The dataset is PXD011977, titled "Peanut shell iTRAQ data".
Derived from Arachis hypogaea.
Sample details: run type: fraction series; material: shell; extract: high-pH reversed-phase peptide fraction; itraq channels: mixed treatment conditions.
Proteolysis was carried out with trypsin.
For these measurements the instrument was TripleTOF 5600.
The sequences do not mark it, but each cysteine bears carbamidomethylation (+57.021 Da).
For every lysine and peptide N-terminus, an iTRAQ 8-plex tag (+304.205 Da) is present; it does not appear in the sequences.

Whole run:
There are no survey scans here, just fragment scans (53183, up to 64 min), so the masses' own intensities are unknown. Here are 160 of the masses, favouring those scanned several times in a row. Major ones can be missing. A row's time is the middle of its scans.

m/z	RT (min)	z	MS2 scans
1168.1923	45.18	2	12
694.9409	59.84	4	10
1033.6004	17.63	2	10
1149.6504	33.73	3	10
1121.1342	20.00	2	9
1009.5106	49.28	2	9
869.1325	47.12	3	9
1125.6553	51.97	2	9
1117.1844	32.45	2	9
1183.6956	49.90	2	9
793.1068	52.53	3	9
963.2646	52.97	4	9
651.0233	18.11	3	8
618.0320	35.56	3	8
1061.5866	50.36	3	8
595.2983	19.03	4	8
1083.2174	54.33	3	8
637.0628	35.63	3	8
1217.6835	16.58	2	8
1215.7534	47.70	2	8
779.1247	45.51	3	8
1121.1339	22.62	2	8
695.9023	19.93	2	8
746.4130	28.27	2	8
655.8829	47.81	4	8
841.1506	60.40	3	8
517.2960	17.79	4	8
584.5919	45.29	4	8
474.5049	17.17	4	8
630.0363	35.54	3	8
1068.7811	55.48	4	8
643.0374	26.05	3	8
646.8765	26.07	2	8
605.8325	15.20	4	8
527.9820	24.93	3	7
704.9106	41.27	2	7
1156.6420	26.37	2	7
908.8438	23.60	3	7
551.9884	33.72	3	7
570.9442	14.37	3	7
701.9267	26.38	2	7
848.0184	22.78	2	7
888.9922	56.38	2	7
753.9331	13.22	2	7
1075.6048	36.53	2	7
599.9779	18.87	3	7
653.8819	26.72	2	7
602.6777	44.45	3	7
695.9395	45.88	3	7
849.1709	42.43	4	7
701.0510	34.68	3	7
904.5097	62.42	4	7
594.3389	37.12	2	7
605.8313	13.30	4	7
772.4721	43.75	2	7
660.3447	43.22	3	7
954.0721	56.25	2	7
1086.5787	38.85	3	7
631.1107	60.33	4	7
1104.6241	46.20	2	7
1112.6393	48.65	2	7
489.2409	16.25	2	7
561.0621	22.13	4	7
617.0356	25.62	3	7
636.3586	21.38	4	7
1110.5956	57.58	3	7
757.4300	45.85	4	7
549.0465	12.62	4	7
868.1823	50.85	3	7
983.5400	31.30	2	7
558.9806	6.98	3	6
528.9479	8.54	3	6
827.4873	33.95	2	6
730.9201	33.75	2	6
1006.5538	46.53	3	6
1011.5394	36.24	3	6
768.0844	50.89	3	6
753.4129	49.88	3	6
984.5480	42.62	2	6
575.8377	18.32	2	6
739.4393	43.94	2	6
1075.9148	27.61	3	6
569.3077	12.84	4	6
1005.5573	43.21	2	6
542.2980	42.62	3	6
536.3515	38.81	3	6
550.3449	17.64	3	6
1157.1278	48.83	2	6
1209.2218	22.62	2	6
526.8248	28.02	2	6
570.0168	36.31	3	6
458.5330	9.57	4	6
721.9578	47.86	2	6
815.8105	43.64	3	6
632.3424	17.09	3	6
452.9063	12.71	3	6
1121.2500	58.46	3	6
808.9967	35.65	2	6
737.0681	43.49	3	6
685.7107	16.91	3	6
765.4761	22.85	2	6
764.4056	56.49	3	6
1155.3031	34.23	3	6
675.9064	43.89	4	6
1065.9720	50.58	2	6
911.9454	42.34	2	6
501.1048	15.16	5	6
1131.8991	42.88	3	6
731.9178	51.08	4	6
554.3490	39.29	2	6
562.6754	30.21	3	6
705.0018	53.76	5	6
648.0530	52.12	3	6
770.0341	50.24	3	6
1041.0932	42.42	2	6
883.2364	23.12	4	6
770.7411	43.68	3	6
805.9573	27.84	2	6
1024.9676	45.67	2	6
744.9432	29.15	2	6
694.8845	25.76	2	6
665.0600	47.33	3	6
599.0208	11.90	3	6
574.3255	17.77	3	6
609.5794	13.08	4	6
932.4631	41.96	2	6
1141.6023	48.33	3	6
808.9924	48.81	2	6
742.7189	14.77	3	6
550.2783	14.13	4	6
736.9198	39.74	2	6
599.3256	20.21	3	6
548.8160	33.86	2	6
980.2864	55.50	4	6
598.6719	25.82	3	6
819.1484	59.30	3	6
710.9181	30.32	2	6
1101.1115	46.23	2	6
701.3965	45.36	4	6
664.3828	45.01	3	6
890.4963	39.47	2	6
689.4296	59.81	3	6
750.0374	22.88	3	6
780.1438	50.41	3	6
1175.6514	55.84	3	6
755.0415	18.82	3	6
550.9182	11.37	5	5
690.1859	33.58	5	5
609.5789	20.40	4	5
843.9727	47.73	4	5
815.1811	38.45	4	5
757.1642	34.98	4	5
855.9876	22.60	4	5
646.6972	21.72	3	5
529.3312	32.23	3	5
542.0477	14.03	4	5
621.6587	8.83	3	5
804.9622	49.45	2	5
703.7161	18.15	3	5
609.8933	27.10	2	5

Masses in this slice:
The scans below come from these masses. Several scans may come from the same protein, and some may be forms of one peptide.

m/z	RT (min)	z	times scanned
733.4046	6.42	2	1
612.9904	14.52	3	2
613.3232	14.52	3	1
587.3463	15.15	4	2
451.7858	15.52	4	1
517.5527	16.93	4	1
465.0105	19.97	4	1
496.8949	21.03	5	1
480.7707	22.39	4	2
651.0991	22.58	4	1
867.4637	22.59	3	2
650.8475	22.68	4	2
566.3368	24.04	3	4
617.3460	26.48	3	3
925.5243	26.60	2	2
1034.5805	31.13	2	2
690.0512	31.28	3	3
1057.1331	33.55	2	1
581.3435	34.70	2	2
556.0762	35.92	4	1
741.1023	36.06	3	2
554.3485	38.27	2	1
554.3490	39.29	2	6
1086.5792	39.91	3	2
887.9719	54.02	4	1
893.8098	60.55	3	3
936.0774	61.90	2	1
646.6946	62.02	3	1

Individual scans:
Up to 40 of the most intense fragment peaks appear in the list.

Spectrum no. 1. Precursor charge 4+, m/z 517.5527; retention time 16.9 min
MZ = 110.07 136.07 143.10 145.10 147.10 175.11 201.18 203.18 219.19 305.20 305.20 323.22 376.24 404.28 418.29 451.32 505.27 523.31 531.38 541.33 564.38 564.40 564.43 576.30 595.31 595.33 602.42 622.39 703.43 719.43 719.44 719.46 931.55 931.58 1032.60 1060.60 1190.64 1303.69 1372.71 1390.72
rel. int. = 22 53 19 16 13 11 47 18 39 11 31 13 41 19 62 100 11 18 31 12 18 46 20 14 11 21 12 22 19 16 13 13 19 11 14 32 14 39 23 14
Hits:
#1 RLEVEEENSILK 99%
Protein: ABC-type xenobiotic transporter (Ahy_A10g051313, A0A445BCC1)
Annotated peaks:
451.32 y1
564.40 y2
703.43 b3
931.55 b5
1032.60 a6
1060.60 b6
1303.69 b8
1372.71 b9-18
1390.72 b9

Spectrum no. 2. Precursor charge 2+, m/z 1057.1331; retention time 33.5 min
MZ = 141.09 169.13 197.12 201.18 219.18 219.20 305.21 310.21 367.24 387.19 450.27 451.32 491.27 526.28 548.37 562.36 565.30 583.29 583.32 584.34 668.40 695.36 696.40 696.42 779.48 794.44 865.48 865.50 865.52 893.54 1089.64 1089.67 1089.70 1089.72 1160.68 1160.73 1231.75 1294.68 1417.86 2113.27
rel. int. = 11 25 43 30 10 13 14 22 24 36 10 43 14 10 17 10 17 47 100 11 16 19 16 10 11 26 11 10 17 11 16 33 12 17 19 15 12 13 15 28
Hits: unidentified

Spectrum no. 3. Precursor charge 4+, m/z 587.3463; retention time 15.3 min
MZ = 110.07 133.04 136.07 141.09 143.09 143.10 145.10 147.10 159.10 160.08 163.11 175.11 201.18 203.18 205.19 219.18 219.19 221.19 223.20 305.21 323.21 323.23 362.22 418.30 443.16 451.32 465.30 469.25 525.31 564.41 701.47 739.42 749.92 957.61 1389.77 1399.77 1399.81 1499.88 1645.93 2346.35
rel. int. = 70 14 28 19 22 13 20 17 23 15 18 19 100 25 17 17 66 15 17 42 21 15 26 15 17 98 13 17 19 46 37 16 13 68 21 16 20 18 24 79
Hits:
#1 GYKPGCQVFHLK 99%
Protein: Pectin methylesterase (Ahy_B10g100822, A0A444WXS9)
Annotated peaks:
305.21 whole tag
451.32 y1
525.31 b2
564.41 y2
701.47 y3
749.92 b8^2+
957.61 b3
1389.77 y9
1399.77 b7
1645.93 b9

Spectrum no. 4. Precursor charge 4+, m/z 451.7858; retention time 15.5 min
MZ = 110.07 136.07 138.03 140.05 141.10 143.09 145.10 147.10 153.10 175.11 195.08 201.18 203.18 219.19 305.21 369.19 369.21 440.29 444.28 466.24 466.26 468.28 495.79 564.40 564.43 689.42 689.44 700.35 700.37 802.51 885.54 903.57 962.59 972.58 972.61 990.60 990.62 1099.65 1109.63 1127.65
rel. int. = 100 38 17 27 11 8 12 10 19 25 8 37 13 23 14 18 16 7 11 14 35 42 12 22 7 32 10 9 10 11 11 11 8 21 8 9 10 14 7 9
Hits:
#1 RIDLTSHIIK 99%
Protein: Dolichyl-diphosphooligosaccharide--protein glycosyltransferase subunit 1 (Ahy_A09g041478, A0A445BCW2)
Annotated peaks:
495.79 b6^2+
564.40 y2
689.42 b3
802.51 b4
885.54 b5-18
903.57 b5
962.59 a6
972.58 b6-18
990.60 b6
1099.65 a7
1109.63 b7-18
1127.65 b7

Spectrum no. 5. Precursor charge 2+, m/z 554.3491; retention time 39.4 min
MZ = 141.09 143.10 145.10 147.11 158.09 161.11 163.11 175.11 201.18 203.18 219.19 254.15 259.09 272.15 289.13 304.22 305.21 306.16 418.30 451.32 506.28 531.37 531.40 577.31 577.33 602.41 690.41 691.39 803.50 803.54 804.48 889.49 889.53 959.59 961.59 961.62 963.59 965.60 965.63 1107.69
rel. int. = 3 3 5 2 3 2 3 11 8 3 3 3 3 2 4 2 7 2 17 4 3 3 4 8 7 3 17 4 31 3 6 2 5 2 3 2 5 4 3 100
Hits:
#1 ILASLMR 90%
Protein: peroxidase (Ahy_A04g020868, A0A445DIV1)
Annotated peaks:
289.13 y2-17
306.16 y2
418.30 b1
506.28 y4
531.37 b2
577.31 y5
602.41 b3
690.41 y6

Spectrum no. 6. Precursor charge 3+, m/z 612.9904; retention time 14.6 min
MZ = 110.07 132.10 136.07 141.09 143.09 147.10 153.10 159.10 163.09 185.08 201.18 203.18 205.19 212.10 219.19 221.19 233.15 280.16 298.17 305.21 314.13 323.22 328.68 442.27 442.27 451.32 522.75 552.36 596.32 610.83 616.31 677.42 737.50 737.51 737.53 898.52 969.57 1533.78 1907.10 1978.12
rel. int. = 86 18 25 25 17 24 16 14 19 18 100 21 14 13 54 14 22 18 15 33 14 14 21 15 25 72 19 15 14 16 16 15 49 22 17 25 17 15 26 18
Hits:
#1 HVDIEAHNPTDATL 90%
Protein: Cation efflux protein transmembrane domain-containing protein (Ahy_A09g046752, A0A445BQP9)
Annotated peaks:
233.15 y2
305.21 whole tag
328.68 b3^2+
442.27 b1
610.83 b8^2+
1533.78 b11

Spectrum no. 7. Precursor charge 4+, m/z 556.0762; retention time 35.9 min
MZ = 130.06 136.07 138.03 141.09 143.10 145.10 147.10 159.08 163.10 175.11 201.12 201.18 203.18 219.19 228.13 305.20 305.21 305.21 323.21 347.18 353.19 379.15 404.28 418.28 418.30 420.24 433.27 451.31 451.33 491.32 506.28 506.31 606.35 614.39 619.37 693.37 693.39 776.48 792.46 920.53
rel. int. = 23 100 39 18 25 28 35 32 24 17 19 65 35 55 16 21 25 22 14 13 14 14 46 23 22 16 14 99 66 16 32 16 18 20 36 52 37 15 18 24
Hits:
#1 VSSDVQLQLYGLYK 90%
Protein: ACB domain-containing protein (Ahy_A08g037989, A0A445BSA3)
Annotated peaks:
305.21 whole tag
404.28 b1
491.32 b2
614.39 y2
693.37 b4

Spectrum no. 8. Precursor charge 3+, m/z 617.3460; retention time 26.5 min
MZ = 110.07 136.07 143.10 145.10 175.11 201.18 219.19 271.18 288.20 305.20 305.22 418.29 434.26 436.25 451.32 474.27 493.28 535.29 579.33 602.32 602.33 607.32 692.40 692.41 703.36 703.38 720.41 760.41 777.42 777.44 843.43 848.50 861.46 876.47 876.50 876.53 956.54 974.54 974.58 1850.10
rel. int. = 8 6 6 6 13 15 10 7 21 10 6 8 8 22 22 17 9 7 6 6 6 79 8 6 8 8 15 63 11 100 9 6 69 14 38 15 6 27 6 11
Hits:
#1 MGNIGVLTGTQGEIR 99%
Protein: peroxidase (Ahy_A04g020868, A0A445DIV1)
Annotated peaks:
271.18 y2-17
288.20 y2
436.25 b1
474.27 y4
493.28 b2
579.33 a3
602.33 y5
607.32 b3
692.41 a4
703.38 y6
720.41 b4
760.41 y7
777.42 b5
843.43 y8-18
848.50 a6
861.46 y8
876.50 b6
956.54 y9-18
974.54 y9

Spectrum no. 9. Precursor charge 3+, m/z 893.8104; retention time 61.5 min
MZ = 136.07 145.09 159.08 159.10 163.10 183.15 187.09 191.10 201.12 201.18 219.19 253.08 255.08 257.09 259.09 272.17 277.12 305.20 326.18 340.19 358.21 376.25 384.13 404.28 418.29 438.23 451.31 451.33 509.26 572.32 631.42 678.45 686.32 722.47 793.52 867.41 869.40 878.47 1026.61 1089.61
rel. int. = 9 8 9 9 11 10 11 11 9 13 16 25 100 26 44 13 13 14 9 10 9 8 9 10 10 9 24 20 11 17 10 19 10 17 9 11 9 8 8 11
Hits: no reliable match

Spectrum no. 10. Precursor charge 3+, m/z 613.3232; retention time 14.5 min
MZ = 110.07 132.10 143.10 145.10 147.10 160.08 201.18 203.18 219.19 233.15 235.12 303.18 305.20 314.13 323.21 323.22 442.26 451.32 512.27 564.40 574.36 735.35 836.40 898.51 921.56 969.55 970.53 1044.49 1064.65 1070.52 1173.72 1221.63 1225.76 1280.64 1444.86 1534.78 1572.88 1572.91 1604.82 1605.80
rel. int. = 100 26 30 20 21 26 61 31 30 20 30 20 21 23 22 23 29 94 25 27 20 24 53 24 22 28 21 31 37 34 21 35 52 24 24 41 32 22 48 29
Hits: no confident match

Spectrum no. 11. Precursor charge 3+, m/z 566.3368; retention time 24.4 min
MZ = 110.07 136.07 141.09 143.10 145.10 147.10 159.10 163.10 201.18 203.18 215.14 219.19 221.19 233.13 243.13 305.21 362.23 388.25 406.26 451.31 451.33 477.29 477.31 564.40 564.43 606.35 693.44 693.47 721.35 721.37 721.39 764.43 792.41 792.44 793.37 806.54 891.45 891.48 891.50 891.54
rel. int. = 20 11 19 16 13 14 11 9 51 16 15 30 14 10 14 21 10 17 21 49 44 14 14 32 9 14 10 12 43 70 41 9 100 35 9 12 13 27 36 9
Hits:
#1 TAEDAVLELK 99%
Protein: HpcH/HpaI aldolase/citrate lyase domain-containing protein (Ahy_B04g069020, A0A444ZBE2)
Annotated peaks:
406.26 b1
451.31 y1
477.31 b2
564.40 y2
606.35 b3
693.44 y3
721.37 b4
792.41 b5
806.54 y4
891.48 b6

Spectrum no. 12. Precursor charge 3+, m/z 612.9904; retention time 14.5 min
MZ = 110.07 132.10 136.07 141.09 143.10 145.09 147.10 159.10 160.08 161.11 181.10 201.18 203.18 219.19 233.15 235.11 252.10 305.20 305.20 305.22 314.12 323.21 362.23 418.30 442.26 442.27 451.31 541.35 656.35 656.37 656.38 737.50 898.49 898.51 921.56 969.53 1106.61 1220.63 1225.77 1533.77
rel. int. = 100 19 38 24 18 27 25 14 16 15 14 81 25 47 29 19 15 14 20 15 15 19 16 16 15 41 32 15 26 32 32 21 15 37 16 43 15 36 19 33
Same precursor as scan 6 and at about the same time. Recurring here: scan 6's b1, b11 and y2.
Hits:
#1 HVDIEAHNPTDATL 99%
Protein: Cation efflux protein transmembrane domain-containing protein (Ahy_A09g046752, A0A445BQP9)
Annotated peaks:
233.15 y2
442.27 b1
541.35 b2
656.37 b3
898.49 b5
969.53 b6
1106.61 b7
1220.63 b8
1533.77 b11

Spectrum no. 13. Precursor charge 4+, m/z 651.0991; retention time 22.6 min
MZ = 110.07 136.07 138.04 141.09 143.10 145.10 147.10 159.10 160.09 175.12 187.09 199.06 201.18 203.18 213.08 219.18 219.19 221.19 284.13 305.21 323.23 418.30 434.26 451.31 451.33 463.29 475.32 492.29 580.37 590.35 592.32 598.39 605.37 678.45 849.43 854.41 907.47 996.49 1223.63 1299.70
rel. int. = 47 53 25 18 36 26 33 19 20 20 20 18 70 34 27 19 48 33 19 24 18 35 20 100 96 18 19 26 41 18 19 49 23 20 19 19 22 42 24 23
Hits:
#1 SAESTSEINPADGNPDIFK at M+1 75%
#2 SAESTSEINPADGN[+0.9840]PDIFK 10%
Either deamidation, or the instrument picked a heavier isotope.
Protein: Conserved oligomeric Golgi complex subunit 3 (Ahy_A01g001763, A0A445EPF7)
Annotated peaks for the leading candidate:
305.21 whole tag
451.31 y1
463.29 b2
592.32 b3
598.39 y2
849.43 b6-18
996.49 b7
1223.63 b9

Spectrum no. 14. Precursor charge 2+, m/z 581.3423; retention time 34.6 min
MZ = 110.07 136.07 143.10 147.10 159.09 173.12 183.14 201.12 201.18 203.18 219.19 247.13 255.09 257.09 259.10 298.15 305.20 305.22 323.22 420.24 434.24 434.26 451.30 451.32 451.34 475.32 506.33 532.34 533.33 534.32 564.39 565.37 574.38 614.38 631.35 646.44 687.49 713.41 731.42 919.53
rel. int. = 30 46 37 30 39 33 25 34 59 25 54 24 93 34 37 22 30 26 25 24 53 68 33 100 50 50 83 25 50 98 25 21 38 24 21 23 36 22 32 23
Hits:
#1 EPISIADI 90%
Protein: ATP synthase subunit O (Ahy_B08g091148, A0A444Y1J4)
Annotated peaks:
247.13 y2
434.26 b1
631.35 y6
713.41 b4-18
731.42 b4

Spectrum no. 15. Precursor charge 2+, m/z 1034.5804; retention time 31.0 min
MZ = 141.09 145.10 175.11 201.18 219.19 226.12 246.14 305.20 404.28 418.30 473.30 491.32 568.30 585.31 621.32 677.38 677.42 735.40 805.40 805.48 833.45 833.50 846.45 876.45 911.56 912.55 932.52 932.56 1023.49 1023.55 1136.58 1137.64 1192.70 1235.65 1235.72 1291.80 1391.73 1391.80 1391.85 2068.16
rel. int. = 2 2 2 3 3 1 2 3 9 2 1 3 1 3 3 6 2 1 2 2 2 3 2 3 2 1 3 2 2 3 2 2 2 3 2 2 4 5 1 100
Hits:
#1 VSADGVVIFAGYPGQQR 99%
Protein: Pectin methylesterase (Ahy_B10g100822, A0A444WXS9)
Annotated peaks:
404.28 b1
473.30 b2-18
491.32 b2
585.31 y5
677.38 b4
805.40 y7
833.45 b6
932.52 b7
1023.49 y9
1136.58 y10
1192.70 b9
1235.65 y11
1391.73 y13

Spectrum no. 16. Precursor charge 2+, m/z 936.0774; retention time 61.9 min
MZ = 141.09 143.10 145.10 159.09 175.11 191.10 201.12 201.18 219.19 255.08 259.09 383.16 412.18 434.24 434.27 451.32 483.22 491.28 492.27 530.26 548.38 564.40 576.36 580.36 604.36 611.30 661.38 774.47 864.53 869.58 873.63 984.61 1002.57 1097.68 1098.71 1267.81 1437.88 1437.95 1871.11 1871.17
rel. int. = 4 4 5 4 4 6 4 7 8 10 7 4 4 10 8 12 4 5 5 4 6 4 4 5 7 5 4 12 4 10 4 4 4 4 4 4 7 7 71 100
Hits:
#1 EGIGIIDILNAIVAR 90%
Protein: Translation factor GUF1 homolog, mitochondrial (Ahy_A08g041022, A0A445C1E1)
Annotated peaks:
491.28 b2
576.36 a3
604.36 b3
661.38 b4
774.47 b5
1002.57 b7
1097.68 y10
1437.88 y14

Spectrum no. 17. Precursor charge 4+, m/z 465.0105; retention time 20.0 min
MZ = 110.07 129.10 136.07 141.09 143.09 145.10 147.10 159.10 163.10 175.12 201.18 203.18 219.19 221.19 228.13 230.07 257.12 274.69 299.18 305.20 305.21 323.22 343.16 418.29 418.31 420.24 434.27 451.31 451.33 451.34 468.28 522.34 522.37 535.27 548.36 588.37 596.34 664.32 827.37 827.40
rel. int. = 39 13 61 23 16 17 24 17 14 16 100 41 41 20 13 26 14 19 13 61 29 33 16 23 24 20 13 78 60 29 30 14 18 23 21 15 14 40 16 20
Hits:
#1 DDEYLNAAIPK 99%
Protein: a variant or close relative of threonine--tRNA ligase (Ahy_B05g078269, A0A444Z6Q5)
Annotated peaks:
274.69 y2^2+
305.21 whole tag
420.24 b1
451.33 y1
535.27 b2
548.36 y2
664.32 b3
827.37 b4

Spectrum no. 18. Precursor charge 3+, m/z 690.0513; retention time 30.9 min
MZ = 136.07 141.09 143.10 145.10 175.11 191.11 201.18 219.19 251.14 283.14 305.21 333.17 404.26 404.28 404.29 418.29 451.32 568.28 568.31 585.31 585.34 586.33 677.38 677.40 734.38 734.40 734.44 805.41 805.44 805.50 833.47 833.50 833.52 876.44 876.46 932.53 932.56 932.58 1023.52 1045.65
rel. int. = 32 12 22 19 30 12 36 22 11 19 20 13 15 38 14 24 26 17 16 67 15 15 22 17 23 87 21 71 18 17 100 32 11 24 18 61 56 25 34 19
The same neutral mass as scan 15, at another charge and at about the same time. The peaks in common include that scan's b1, b4, b6, b7 and y5.
Hits:
#1 VSADGVVIFAGYPGQQR 99%
Protein: Pectin methylesterase (Ahy_B10g100822, A0A444WXS9)
Annotated peaks:
283.14 internal PGQ
404.28 b1
568.28 y5-17
585.31 y5
677.38 b4
734.40 b5
833.47 b6
876.44 y8
932.53 b7
1023.52 y9

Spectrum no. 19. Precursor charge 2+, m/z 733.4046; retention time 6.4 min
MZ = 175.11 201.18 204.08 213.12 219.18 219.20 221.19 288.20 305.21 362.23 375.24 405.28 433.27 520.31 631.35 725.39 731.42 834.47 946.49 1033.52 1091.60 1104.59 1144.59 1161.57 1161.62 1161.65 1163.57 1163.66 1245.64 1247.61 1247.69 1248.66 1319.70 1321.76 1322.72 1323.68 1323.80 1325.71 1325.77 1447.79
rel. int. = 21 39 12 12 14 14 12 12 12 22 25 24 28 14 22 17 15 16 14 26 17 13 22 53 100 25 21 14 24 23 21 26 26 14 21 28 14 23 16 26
Hits:
#1 GASSQVQESIR 99%
Protein: Conserved oligomeric Golgi complex subunit 3 (Ahy_A01g001763, A0A445EPF7)
Annotated peaks:
288.20 y2
362.23 b1
375.24 y3
405.28 a2
433.27 b2
520.31 b3
731.42 y6
834.47 b6
946.49 y8
1033.52 y9
1161.57 b9-17

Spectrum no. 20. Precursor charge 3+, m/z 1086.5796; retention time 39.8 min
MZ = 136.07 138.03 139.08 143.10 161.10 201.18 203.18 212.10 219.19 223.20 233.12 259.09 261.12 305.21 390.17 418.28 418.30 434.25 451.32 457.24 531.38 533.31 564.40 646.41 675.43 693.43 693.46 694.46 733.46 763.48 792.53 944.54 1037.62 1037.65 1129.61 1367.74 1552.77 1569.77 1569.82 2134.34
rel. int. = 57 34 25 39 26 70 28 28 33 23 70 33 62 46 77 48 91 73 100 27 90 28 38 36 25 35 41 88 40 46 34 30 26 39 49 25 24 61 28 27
Hits:
#1 EVISPNVFNMDLWEQSGHAANYK 60%
Protein: threonine--tRNA ligase (Ahy_B05g078269, A0A444Z6Q5), if the peptide is right
Annotated peaks:
434.25 b1
451.32 y1
646.41 b3
944.54 b6

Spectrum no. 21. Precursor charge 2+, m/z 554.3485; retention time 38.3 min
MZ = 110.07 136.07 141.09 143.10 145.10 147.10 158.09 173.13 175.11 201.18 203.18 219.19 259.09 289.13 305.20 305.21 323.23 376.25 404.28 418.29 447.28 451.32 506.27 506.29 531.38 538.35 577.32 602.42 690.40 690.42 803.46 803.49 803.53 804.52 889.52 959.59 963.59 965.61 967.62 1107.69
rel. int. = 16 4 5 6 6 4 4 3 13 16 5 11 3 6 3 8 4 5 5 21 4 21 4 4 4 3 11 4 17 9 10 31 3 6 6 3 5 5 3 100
The same precursor as scan 5. Shared peaks include scan 5's b1, b2, b3, y4, y5 and y6.
Hits:
#1 ILASLMR 90%
Protein: peroxidase (Ahy_A04g020868, A0A445DIV1)
Annotated peaks:
158.09 y1-17
289.13 y2-17
418.29 b1
506.27 y4
531.38 b2
577.32 y5
602.42 b3
690.40 y6
1107.69 p

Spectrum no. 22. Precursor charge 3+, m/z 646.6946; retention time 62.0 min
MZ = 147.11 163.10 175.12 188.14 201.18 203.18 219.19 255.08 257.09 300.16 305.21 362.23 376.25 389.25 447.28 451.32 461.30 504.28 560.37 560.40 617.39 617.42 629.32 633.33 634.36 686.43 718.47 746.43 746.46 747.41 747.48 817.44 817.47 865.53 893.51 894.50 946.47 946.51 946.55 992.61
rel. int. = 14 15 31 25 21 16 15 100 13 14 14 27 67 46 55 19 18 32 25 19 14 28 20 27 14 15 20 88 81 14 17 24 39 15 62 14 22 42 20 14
Hits:
#1 AALGEFVEAIEDLTR 99%
Protein: Uncharacterized protein (Ahy_B05g079647, A0A444ZAG9)
Annotated peaks:
300.16 internal LGE
376.25 b1
389.25 y3
447.28 b2
504.28 y4
560.37 b3
617.39 b4
633.33 y5
746.43 b5
817.44 y7
893.51 b6
946.47 y8

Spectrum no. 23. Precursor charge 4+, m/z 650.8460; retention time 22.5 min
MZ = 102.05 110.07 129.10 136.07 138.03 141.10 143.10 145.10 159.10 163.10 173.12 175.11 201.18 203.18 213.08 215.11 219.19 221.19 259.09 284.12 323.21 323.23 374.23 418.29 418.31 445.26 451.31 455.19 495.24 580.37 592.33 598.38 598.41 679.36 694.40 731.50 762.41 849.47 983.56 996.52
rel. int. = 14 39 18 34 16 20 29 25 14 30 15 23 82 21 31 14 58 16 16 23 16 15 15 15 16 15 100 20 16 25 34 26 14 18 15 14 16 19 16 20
Hits:
#1 SAESTSEINPADGNPDIFK 60%
Protein: Conserved oligomeric Golgi complex subunit 3 (Ahy_A01g001763, A0A445EPF7), if the peptide is right
Annotated peaks:
445.26 b2-18
451.31 y1
592.33 b3
598.38 y2
679.36 b4

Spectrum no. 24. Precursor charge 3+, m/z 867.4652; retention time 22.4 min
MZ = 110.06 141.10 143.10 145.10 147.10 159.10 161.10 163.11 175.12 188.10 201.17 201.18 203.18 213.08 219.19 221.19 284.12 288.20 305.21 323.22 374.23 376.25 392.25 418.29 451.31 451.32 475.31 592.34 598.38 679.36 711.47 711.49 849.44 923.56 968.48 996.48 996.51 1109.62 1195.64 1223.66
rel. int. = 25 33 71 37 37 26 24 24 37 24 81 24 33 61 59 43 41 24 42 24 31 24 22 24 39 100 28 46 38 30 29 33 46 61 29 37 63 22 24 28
Hits:
#1 SAESTSEINPADGNPDIFK 90%
Protein: Conserved oligomeric Golgi complex subunit 3 (Ahy_A01g001763, A0A445EPF7)
Annotated peaks:
392.25 b1
451.32 y1
679.36 b4
711.47 y3
923.56 y5
968.48 a7
996.48 b7
996.51 y16-17^2+

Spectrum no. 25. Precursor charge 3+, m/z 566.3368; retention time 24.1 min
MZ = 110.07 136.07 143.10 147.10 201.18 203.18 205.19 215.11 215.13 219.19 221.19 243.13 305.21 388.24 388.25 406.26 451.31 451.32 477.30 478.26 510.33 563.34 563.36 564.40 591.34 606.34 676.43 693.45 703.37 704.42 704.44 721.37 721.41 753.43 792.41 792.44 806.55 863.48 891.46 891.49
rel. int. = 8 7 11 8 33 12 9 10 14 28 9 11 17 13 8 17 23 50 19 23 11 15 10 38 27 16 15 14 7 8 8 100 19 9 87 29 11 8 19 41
Same precursor as scan 11 and at about the same time. Shared peaks include that scan's b2, b3, b4, b5, b6, y1, y2 and y3.
Hits:
#1 TAEDAVLELK 99%
Protein: HpcH/HpaI aldolase/citrate lyase domain-containing protein (Ahy_B04g069020, A0A444ZBE2)
Annotated peaks:
243.13 internal LE
406.26 b1
451.32 y1
477.30 b2
564.40 y2
606.34 b3
676.43 y3-17
693.45 y3
703.37 b4-18
721.37 b4
792.41 b5
863.48 a6
891.46 b6

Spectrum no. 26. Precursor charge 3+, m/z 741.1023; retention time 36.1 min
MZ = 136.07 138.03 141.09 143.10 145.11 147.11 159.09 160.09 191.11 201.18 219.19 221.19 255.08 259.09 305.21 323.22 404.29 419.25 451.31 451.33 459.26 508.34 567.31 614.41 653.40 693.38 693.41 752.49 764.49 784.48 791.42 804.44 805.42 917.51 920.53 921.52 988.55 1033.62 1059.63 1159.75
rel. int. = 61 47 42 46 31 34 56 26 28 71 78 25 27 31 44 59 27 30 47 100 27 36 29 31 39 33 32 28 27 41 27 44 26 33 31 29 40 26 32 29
Hits:
#1 VSSDVQLQLYGLYK 60%
Protein: ACB domain-containing protein (Ahy_A08g037989, A0A445BSA3), if the peptide is right
Annotated peaks:
693.38 b4
784.48 y4

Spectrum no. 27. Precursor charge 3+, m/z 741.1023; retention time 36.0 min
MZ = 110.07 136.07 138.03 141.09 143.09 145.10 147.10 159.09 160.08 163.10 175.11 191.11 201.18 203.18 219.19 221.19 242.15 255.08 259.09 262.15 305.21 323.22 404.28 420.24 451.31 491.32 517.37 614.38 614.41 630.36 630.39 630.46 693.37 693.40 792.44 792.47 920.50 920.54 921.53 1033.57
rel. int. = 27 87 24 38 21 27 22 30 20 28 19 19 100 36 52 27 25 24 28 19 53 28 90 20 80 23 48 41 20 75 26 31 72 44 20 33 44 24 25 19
Same neutral mass as scan 7, at another charge and at about the same time. Recurring here: that scan's b1, b2, b4 and y2.
Hits:
#1 VSSDVQLQLYGLYK 99%
Protein: ACB domain-containing protein (Ahy_A08g037989, A0A445BSA3)
Annotated peaks:
404.28 b1
451.31 y1
491.32 b2
614.38 y2
693.37 b4
792.44 b5
920.50 b6
1033.57 b7

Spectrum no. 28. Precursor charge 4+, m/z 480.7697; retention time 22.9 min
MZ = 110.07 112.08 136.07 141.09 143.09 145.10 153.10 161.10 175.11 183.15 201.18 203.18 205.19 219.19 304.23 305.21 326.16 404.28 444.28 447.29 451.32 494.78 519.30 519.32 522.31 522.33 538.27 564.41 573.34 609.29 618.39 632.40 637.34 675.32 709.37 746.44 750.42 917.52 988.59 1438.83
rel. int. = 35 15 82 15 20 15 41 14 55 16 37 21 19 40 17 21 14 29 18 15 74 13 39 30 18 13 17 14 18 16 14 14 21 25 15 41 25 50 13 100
Hits:
#1 RDIGEGAASHNGK 90%
Protein: AAA+ ATPase domain-containing protein (Ahy_A07g031080, A0A445C2T0)
Annotated peaks:
305.21 whole tag
451.32 y1
494.78 y7^2+
746.44 b4
917.52 y6

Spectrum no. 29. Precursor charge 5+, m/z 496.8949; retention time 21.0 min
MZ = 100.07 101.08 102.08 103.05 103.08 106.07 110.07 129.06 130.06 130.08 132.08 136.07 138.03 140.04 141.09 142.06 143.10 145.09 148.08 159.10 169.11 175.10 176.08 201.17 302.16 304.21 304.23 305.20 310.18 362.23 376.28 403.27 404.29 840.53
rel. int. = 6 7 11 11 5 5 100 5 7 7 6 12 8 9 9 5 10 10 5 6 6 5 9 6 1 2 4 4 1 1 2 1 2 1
Hits: unidentified

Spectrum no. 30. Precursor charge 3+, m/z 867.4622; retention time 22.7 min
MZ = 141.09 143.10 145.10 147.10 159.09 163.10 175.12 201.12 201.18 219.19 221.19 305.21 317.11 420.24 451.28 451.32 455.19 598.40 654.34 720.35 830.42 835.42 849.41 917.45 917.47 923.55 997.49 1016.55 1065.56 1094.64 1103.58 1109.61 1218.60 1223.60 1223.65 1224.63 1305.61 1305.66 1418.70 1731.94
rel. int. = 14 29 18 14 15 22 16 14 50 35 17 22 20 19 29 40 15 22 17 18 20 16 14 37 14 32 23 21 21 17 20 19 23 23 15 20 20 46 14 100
Hits:
#1 SAESTSEINPADGNPDIFK 60%
Protein: Conserved oligomeric Golgi complex subunit 3 (Ahy_A01g001763, A0A445EPF7), if the peptide is right
Annotated peaks:
451.32 y1
849.41 b6-18
923.55 y5
1223.60 b9

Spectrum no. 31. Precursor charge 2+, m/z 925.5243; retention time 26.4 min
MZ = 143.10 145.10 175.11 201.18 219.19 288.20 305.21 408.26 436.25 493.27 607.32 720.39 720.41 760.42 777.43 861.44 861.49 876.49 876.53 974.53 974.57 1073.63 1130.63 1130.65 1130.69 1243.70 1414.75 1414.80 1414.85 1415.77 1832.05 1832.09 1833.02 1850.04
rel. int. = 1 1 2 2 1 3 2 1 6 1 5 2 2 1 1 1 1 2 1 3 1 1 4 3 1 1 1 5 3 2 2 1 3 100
Same neutral mass as scan 8, at another charge and at about the same time. The peaks in common include scan 8's b2, b3, b4, b5, b6, y2, y8 and y9.
Hits:
#1 MGNIGVLTGTQGEIR 99%
Protein: peroxidase (Ahy_A04g020868, A0A445DIV1)
Annotated peaks:
288.20 y2
408.26 a1
436.25 b1
493.27 b2
607.32 b3
720.39 b4
777.43 b5
861.44 y8
876.49 b6
974.53 y9
1130.63 y11
1243.70 y12
1414.75 y14
1415.77 b12-18

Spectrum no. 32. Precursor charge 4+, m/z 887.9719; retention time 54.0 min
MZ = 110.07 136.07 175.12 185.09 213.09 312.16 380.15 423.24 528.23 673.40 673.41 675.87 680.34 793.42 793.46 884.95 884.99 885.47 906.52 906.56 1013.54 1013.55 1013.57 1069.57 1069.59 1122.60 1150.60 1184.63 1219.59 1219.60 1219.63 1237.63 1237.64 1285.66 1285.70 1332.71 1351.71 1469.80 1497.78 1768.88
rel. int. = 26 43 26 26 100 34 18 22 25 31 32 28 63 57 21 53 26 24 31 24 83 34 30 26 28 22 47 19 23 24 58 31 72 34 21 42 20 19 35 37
Hits:
#1 RPDAGPDHSIFVGDLAPDVTDYLLQETFR 90%
Protein: RRM domain-containing protein (Ahy_A03g016695, A0A445E492)
Annotated peaks:
175.12 y1
312.16 internal PDV
423.24 y3
528.23 internal PDVTD
673.40 b3
680.34 y5
793.42 y6
884.95 b14^2+
906.52 y7
1013.54 b7
1069.57 y8
1122.60 a8
1150.60 b8
1219.60 b9-18
1237.63 b9
1285.66 y10
1332.71 b10-18
1497.78 b11
1768.88 b14

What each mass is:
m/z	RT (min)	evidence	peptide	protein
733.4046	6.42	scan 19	GASSQVQESIR	Conserved oligomeric Golgi complex subunit 3 (A0A445EPF7)
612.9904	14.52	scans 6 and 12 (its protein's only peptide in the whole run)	HVDIEAHNPTDATL	Cation efflux protein transmembrane domain-containing protein (A0A445BQP9) (rests on one peptide)
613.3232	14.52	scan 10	no label	-
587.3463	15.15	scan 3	GYKPGCQVFHLK	Pectin methylesterase (A0A444WXS9)
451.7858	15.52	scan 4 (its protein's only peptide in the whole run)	RIDLTSHIIK	Dolichyl-diphosphooligosaccharide--protein glycosyltransferase subunit 1 (A0A445BCW2) (rests on one peptide)
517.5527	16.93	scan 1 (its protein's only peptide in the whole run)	RLEVEEENSILK	ABC-type xenobiotic transporter (A0A445BCC1) (rests on one peptide)
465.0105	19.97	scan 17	DDEYLNAAIPK	a variant or close relative of threonine--tRNA ligase (A0A444Z6Q5)
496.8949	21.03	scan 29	no label	-
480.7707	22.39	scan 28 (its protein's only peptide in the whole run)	RDIGEGAASHNGK	AAA+ ATPase domain-containing protein (A0A445C2T0) (rests on one peptide)
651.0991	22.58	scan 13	SAESTSEINPADGNPDIFK at M+1 (uncertain)	Conserved oligomeric Golgi complex subunit 3 (A0A445EPF7)
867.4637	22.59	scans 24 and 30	SAESTSEINPADGNPDIFK	Conserved oligomeric Golgi complex subunit 3 (A0A445EPF7)
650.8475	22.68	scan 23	SAESTSEINPADGNPDIFK (uncertain)	Conserved oligomeric Golgi complex subunit 3 (A0A445EPF7), if the peptide is right
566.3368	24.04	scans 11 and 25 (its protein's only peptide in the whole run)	TAEDAVLELK	HpcH/HpaI aldolase/citrate lyase domain-containing protein (A0A444ZBE2) (rests on one peptide)
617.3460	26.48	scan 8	MGNIGVLTGTQGEIR	peroxidase (A0A445DIV1)
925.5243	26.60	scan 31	MGNIGVLTGTQGEIR	peroxidase (A0A445DIV1)
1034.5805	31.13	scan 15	VSADGVVIFAGYPGQQR	Pectin methylesterase (A0A444WXS9)
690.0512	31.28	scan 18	VSADGVVIFAGYPGQQR	Pectin methylesterase (A0A444WXS9)
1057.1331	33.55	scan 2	no label	-
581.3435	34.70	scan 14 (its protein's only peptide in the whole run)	EPISIADI	ATP synthase subunit O (A0A444Y1J4) (rests on one peptide)
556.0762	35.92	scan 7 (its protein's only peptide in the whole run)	VSSDVQLQLYGLYK	ACB domain-containing protein (A0A445BSA3) (rests on one peptide)
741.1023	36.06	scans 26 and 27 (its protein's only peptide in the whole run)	VSSDVQLQLYGLYK	ACB domain-containing protein (A0A445BSA3) (rests on one peptide)
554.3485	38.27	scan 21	ILASLMR	peroxidase (A0A445DIV1)
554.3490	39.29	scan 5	ILASLMR	peroxidase (A0A445DIV1)
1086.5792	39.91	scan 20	EVISPNVFNMDLWEQSGHAANYK (uncertain)	threonine--tRNA ligase (A0A444Z6Q5), if the peptide is right
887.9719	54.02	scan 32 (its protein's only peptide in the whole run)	RPDAGPDHSIFVGDLAPDVTDYLLQETFR	RRM domain-containing protein (A0A445E492) (rests on one peptide)
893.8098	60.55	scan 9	no label	-
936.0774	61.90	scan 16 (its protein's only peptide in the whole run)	EGIGIIDILNAIVAR	Translation factor GUF1 homolog, mitochondrial (A0A445C1E1) (rests on one peptide)
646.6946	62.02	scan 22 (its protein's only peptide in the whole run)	AALGEFVEAIEDLTR	Uncharacterized protein (A0A444ZAG9) (rests on one peptide)

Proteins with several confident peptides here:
- Scans 3, 15 and 18: 2 peptides of Pectin methylesterase (Ahy_B10g100822, A0A444WXS9). These scans cover residues 183-199 and 247-258 of its 261 residues.
- Scans 5, 8, 21 and 31: 2 peptides of peroxidase (Ahy_A04g020868, A0A445DIV1). These scans cover residues 309-323 and 425-431 of its 1189 residues.
- Scans 13, 19 and 24: 2 peptides of Conserved oligomeric Golgi complex subunit 3 (Ahy_A01g001763, A0A445EPF7). These scans cover residues 258-268 and 485-503 of its 782 residues. Scans 23 and 30 may belong here too.